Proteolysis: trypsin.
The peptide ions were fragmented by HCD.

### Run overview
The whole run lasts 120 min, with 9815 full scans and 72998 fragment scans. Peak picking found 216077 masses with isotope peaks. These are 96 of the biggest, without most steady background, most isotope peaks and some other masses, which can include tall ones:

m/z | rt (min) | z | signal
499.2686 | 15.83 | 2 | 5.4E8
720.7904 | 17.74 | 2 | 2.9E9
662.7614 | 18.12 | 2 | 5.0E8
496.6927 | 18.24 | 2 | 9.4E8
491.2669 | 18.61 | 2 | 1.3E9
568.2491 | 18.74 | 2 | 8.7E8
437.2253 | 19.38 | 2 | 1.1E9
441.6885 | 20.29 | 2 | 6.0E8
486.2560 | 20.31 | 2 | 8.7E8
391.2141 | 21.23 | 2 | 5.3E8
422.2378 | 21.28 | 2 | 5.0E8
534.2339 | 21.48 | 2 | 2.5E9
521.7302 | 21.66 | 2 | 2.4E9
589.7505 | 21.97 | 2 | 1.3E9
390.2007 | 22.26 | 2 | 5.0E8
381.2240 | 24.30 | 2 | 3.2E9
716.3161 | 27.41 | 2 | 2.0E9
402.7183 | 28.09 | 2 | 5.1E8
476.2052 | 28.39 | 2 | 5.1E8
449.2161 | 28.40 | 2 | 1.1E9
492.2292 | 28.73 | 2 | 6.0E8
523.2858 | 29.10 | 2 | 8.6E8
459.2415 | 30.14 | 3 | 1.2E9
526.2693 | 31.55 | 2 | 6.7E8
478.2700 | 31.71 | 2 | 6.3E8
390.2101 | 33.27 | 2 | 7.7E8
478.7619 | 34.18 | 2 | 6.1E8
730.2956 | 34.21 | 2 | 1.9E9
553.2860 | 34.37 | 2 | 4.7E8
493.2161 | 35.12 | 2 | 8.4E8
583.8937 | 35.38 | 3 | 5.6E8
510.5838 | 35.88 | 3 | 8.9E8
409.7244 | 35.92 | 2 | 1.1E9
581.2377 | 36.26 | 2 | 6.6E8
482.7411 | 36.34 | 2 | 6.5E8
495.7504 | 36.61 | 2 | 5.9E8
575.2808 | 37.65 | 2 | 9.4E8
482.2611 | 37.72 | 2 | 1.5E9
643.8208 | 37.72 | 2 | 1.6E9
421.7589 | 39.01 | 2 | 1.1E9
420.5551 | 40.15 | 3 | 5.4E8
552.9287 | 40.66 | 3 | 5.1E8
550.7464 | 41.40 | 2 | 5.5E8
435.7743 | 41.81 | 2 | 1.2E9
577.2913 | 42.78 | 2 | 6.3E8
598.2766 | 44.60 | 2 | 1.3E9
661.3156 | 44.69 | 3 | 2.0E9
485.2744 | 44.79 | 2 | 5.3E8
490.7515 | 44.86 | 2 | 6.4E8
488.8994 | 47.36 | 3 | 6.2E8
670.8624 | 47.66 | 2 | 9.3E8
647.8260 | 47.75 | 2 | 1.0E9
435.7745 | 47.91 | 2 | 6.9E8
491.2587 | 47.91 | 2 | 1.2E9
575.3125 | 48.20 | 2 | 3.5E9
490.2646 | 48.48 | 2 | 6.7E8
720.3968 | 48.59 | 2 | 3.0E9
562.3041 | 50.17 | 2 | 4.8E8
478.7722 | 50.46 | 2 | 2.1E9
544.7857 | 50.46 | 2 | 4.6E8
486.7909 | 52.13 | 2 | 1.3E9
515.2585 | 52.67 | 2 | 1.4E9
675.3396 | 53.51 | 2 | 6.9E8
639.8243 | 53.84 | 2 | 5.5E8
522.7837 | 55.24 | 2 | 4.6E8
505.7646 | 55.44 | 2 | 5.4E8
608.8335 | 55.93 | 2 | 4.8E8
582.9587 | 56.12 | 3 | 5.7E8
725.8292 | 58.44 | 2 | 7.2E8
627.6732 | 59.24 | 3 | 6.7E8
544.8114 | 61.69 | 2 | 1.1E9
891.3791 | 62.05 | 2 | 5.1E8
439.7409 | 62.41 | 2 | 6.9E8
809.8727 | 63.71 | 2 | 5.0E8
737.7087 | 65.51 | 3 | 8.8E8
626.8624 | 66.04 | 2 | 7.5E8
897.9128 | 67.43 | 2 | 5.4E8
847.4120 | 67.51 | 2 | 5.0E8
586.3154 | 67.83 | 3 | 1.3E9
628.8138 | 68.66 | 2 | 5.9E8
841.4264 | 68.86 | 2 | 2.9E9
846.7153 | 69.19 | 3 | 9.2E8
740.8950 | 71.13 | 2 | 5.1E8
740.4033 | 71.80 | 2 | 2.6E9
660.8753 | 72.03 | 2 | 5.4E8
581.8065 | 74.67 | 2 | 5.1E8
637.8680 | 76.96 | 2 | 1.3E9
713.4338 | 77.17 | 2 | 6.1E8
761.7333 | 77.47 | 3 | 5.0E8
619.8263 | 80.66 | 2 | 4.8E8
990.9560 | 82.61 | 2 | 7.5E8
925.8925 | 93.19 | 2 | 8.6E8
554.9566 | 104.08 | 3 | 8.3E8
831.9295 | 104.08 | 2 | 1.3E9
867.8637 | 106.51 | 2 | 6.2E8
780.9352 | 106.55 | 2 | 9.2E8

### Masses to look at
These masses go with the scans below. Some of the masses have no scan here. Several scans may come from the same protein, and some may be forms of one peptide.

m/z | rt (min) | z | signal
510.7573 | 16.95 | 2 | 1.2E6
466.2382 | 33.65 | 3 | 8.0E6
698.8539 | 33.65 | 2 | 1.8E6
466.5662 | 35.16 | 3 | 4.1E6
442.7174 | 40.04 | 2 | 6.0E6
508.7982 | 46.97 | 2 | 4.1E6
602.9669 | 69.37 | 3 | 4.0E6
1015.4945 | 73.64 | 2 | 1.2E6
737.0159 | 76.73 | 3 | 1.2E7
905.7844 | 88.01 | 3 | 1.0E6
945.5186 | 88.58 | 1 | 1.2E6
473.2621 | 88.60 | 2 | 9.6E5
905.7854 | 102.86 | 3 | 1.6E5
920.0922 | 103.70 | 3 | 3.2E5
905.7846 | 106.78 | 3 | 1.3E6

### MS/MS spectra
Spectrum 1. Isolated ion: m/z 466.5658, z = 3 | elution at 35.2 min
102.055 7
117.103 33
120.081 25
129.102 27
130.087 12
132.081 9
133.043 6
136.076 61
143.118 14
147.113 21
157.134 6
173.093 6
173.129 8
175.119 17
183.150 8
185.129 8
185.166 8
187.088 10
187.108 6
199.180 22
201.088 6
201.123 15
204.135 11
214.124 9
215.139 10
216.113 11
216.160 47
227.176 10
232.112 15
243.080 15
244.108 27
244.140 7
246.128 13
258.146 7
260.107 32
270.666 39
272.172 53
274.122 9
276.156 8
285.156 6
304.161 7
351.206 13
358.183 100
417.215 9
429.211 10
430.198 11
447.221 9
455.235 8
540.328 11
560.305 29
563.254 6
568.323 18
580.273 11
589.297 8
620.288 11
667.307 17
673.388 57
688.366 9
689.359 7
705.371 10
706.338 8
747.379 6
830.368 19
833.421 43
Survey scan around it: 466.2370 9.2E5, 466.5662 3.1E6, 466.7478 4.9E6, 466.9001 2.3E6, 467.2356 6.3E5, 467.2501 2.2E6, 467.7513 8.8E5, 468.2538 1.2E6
What each peak is: b3 358.183, imm(Y) 136.076, y1-H2O 129.102, imm(F) 120.081, y1 147.113, y7 830.368, b5 568.323, y6 667.307, y3 351.206, y1-NH3 130.087, a5 540.328, y5 580.273, y2 204.135, b4 455.235, b2 244.140, y5-NH3 563.254, y2-NH3 187.108
Proposed sequence: SRNPIYSNN(deam)FGK - likely, 65% / SRNPIYSN(deam)NFGK - long shot, 35%

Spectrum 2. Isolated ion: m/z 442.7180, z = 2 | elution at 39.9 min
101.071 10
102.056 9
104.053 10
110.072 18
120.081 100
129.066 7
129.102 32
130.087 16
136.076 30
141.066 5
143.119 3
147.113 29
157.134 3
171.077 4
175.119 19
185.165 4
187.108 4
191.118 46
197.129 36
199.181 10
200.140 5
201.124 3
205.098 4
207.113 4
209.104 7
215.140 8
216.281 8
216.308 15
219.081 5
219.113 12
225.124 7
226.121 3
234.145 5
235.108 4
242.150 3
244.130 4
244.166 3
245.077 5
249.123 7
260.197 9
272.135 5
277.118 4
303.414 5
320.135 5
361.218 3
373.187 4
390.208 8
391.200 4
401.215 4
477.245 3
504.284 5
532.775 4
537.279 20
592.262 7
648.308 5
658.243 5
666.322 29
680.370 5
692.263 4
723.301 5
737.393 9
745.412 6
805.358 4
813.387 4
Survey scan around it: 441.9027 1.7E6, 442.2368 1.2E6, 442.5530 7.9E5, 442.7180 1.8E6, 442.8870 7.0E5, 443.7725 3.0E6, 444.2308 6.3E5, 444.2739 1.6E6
What each peak is: imm(F) 120.081, a2 191.118, y5 666.322, y4 537.279, y1 175.119, b2 219.113, imm(E) 102.056, y3 390.208, y2-NH3 272.135, y5-H2O 648.308, y3-NH3 373.187, y6 813.387
Proposed sequence: AFEFTNR - near certain, 99%

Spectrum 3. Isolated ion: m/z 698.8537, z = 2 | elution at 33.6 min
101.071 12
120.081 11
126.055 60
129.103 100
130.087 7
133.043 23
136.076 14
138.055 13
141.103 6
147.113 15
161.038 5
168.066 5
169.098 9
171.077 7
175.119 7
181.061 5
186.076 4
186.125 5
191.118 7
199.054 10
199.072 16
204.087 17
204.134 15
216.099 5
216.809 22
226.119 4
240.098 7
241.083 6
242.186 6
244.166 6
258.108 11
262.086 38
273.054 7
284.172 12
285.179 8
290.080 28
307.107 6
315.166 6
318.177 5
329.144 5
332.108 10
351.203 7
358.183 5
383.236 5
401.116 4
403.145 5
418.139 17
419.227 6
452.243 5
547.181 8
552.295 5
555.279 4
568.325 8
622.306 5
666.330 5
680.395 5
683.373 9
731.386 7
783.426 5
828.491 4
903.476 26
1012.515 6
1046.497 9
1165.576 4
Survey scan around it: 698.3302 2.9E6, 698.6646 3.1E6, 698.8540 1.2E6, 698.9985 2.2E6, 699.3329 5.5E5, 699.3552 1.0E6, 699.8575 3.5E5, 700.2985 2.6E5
What each peak is: y1-H2O 129.103, y1 147.113, y2 204.134, imm(Y) 136.076, imm(F) 120.081, b9 1046.497, b5 568.325, b6 731.386, y1-NH3 130.087, y3 351.203, y6 666.330, b3 358.183, y2-H2O 186.125
Proposed sequence: SRNPIYSNNFGK - very likely, 90%

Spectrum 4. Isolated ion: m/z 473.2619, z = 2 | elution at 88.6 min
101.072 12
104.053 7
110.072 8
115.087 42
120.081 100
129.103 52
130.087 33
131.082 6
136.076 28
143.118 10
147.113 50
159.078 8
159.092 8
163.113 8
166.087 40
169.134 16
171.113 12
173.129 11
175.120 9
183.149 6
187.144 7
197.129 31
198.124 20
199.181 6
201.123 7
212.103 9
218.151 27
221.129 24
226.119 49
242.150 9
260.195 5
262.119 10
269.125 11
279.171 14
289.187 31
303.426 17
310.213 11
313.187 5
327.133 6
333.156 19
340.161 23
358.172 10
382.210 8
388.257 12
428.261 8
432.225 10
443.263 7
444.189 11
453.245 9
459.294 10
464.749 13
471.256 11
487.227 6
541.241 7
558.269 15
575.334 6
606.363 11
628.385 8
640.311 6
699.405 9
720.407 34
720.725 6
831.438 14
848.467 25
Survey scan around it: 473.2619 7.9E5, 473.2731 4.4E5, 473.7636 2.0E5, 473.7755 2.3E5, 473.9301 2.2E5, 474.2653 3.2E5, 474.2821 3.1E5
What each peak is: imm(F) 120.081, y1-H2O 129.103, y1 147.113, b2 226.119, y7 720.407, y1-NH3 130.087, y3 289.187, y2 218.151, y8 848.467, b3 340.161, a2 198.124, int NFA 333.156, b5 558.269, y8-NH3 831.438, prec-NH3++ 464.749, imm(Q) 101.072, int AV 171.113, y4 388.257, y6 606.363, y5 459.294, int NFAV 432.225, int AV-CO 143.118, int NF 262.119, int AVA 242.150, y2-NH3 201.123, b5-NH3 541.241, b4 487.227, b6-NH3 640.311, int AVAA 313.187
Proposed sequence: PQNFAVAAK - near certain, 99%

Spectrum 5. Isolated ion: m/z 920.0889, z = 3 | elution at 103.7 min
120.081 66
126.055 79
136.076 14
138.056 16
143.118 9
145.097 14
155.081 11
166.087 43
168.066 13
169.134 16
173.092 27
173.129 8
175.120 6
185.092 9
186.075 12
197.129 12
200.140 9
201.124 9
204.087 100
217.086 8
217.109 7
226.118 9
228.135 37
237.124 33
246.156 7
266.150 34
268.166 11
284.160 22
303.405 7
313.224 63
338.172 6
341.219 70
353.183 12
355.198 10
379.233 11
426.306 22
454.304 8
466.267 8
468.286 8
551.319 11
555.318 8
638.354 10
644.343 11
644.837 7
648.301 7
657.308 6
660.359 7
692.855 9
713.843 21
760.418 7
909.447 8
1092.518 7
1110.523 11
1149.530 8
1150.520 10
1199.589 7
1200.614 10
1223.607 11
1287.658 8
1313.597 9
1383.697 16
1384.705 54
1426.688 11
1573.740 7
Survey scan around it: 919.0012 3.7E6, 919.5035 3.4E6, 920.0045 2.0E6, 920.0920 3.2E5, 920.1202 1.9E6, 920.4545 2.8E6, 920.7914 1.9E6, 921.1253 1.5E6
What each peak is: imm(F) 120.081, imm(Y) 136.076, b3 268.166, b2 155.081, b4 355.198, b11 1150.520, y1 175.120
Proposed sequence: GPLSFASQM(ox)QSLYGQ(deam)SFSYC(cam)LVDR - long shot, 15% / YFQESM(ox)GHSTSAQASQRLPTC(cam)AER - long shot, 10% / GPLSFASQM(ox)QSLYGQSFSYC(cam)LVDR selected as M+1 - long shot, 5%

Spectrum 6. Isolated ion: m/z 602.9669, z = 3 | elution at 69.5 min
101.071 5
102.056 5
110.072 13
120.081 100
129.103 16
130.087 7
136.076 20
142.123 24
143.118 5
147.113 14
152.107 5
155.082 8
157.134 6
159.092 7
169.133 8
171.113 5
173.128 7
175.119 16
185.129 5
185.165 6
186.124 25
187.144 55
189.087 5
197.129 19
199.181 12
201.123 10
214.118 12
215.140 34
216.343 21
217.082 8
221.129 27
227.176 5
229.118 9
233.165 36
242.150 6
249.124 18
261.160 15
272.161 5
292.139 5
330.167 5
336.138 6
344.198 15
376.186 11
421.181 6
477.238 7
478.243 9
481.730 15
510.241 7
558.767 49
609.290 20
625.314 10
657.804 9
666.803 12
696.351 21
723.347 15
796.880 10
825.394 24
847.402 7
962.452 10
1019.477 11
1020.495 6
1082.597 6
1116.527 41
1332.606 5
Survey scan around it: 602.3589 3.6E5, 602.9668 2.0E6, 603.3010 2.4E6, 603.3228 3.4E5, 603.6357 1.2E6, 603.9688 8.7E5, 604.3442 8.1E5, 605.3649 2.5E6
What each peak is: imm(F) 120.081, a2 187.144, y10++ 558.767, y10 1116.527, int FL-CO 233.165, b2 215.140, int TF-CO 221.129, y7 825.394, y6 696.351, y11++ 609.290, b2-H2O 197.129, int TF 249.124, y1 175.119, y13++ 723.347, b3-H2O 344.198, y8++ 481.730, int FL 261.160, imm(H) 110.072, y12++ 666.803, y9 1019.477, int FLD 376.186, y5 625.314, y8 962.452, y14++ 796.880, int LD-CO 201.123, int LD 229.118, y4 478.243, y12-H2O++ 657.804, int DT 217.082, int PG 155.082, int TFLD 477.238, y9++ 510.241, y15++ 847.402, int PGHE 421.181, int PGH 292.139, int DT-CO 189.087, imm(E) 102.056, y12 1332.606, int LDT 330.167
Proposed sequence: ITFLDTPGHEAFTAMR - near certain, 99%

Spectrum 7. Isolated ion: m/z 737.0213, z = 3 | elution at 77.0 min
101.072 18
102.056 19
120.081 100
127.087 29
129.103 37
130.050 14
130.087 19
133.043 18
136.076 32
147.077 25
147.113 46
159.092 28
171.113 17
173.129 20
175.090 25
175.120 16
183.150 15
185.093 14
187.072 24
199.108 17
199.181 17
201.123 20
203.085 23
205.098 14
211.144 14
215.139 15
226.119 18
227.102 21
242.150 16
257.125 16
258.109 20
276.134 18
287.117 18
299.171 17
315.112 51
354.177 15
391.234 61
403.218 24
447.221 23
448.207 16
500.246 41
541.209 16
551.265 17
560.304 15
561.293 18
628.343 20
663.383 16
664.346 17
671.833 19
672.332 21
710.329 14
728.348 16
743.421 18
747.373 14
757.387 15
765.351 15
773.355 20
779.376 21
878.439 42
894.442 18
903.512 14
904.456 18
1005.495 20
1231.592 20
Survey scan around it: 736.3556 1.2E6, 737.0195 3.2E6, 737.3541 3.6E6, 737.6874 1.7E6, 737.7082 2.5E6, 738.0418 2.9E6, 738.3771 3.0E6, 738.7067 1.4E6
What each peak is: imm(F) 120.081, int PGC(cam) 315.112, y4 500.246, y1 147.077, y13++ 773.355, y10 1231.592, y8 1005.495, y5 628.343, y2-NH3 258.109, imm(E) 102.056, int GFA 276.134, a2 101.072, y7 904.456, imm(C(cam)) 133.043, b7 664.346, b4 299.171, int PGC(cam)PE 541.209, y2-H2O 257.125, b3 242.150, y6 757.387, int PQQ 354.177, y1-NH3 130.050
Proposed sequence: GAIGFAFPGC(cam)PETFEKPQQQ - near certain, 99%

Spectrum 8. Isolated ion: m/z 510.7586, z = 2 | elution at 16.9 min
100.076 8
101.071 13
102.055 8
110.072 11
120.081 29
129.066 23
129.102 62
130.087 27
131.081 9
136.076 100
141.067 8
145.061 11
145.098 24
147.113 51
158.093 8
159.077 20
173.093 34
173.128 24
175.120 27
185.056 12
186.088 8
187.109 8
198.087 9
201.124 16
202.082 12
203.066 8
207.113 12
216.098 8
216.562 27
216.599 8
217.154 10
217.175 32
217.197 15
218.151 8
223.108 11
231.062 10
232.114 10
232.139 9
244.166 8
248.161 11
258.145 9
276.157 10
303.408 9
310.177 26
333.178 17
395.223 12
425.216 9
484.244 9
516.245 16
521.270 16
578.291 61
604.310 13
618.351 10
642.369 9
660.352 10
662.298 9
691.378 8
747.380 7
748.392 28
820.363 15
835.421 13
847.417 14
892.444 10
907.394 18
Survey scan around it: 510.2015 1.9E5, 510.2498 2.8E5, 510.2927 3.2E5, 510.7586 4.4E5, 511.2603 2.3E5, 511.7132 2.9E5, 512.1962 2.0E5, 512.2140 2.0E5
What each peak is: y6 578.291, y8 748.392, y1 175.120, b2 129.066, y5 521.270, a2 101.071, y9 835.421, int GSG 202.082, y10 892.444, int AGS-H2O 198.087, int SGL 258.145, b6-H2O 425.216, a3 158.093, b3 186.088, y7 691.378, int AGS 216.098
Proposed sequence: GAGSGLGGTSTR - near certain, 99%

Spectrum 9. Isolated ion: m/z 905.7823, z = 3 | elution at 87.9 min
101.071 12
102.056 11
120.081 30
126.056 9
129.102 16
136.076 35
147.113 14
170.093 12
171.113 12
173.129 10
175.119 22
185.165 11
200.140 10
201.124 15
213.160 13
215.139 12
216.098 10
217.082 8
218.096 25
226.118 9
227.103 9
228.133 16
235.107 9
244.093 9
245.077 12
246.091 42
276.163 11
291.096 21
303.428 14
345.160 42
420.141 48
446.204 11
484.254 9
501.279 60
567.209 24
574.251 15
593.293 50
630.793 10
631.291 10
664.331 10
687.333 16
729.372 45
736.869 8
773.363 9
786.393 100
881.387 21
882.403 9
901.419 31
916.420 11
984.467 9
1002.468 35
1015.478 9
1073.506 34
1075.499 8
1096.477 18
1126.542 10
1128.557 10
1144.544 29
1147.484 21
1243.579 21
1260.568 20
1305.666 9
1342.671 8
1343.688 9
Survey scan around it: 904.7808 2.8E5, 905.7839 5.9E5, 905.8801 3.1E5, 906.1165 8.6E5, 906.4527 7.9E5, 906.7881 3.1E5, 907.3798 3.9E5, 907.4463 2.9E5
What each peak is: y24+++ 786.393, b2 246.091, y11 1144.544, a2 218.096, b12 1147.484, y12 1243.579, b13 1260.568, y4-H2O++ 228.133, y1-H2O 129.102, y1 147.113, imm(Q) 101.071, y23++ 1128.557, y13 1342.671
Proposed sequence: NMITGAAQMDGGILVVSAPDGPM(ox)PQTK - very likely, 90%

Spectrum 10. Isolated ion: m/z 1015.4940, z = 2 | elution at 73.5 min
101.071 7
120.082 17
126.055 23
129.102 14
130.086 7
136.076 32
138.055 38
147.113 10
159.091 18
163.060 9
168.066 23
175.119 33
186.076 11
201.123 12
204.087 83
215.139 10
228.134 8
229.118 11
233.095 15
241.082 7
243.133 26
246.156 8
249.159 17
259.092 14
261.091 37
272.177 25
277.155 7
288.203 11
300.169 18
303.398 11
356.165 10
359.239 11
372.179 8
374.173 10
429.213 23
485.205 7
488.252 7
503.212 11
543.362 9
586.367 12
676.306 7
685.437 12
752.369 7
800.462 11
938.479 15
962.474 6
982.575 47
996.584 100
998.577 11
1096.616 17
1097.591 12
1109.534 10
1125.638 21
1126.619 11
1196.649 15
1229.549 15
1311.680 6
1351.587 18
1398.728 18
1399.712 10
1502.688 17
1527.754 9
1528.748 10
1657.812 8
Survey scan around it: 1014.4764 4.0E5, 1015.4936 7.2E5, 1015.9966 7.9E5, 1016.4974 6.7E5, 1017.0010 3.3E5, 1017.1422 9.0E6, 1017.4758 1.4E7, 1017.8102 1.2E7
What each peak is: -
Proposed sequence: unassigned

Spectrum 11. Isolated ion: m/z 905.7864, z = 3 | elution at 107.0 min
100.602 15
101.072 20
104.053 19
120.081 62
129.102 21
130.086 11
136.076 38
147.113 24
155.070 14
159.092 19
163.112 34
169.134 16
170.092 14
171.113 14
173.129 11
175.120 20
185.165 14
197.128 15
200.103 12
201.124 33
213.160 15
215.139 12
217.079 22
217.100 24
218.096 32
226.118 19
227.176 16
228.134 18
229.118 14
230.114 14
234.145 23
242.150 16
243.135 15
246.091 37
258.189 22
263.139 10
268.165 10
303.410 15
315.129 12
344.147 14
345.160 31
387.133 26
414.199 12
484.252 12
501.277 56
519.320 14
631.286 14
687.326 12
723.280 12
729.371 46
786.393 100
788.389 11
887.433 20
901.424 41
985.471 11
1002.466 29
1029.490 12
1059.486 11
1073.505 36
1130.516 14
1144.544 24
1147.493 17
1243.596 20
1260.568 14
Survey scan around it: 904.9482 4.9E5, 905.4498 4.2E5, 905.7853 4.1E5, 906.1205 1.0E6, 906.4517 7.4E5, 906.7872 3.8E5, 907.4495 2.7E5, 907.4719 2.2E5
Same precursor as scan 9, but 19 min later. Shared peaks include that scan's b2, b12, b13, y1, y11, y12 and y24+++.
What each peak is: y24+++ 786.393, b2 246.091, a2 218.096, y1 147.113, y11 1144.544, y1-H2O 129.102, imm(Q) 101.072, y12 1243.596, imm(M) 104.053, y4-H2O++ 228.134, b12 1147.493, b13 1260.568, y1-NH3 130.086
Proposed sequence: NMITGAAQMDGGILVVSAPDGPM(ox)PQTK - toss-up, 60%

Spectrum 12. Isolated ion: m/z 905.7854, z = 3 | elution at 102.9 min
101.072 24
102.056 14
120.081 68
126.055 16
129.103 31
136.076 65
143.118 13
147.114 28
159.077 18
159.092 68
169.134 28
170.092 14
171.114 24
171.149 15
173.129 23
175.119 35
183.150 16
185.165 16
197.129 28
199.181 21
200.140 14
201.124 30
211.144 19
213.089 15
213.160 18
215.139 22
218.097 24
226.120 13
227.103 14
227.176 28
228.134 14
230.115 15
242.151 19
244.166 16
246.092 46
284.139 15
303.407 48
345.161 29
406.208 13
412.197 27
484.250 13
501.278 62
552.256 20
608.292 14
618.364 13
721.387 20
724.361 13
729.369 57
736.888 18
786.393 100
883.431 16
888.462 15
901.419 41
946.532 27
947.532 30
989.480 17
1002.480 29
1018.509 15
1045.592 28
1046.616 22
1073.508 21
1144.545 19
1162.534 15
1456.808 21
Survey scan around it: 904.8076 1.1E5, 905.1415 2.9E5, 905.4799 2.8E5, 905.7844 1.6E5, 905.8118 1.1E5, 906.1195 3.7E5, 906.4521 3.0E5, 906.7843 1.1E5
What each peak is: -
Proposed sequence: no confident match

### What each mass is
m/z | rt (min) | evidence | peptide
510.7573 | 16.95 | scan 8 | GAGSGLGGTSTR
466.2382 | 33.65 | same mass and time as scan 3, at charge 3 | SRNPIYSNNFGK
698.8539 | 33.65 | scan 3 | SRNPIYSNNFGK
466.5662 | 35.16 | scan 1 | SRNPIYSNN(deam)FGK (site uncertain)
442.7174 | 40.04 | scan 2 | AFEFTNR
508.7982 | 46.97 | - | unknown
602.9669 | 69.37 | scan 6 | ITFLDTPGHEAFTAMR
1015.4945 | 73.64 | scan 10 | unknown
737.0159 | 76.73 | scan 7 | GAIGFAFPGC(cam)PETFEKPQQQ
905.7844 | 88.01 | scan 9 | NMITGAAQMDGGILVVSAPDGPM(ox)PQTK
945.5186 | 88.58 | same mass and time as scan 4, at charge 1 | PQNFAVAAK
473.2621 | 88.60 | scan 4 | PQNFAVAAK
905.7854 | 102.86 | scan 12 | unknown
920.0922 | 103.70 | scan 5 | GPLSFASQM(ox)QSLYGQ(deam)SFSYC(cam)LVDR (only a guess)
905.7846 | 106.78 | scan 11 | NMITGAAQMDGGILVVSAPDGPM(ox)PQTK (uncertain)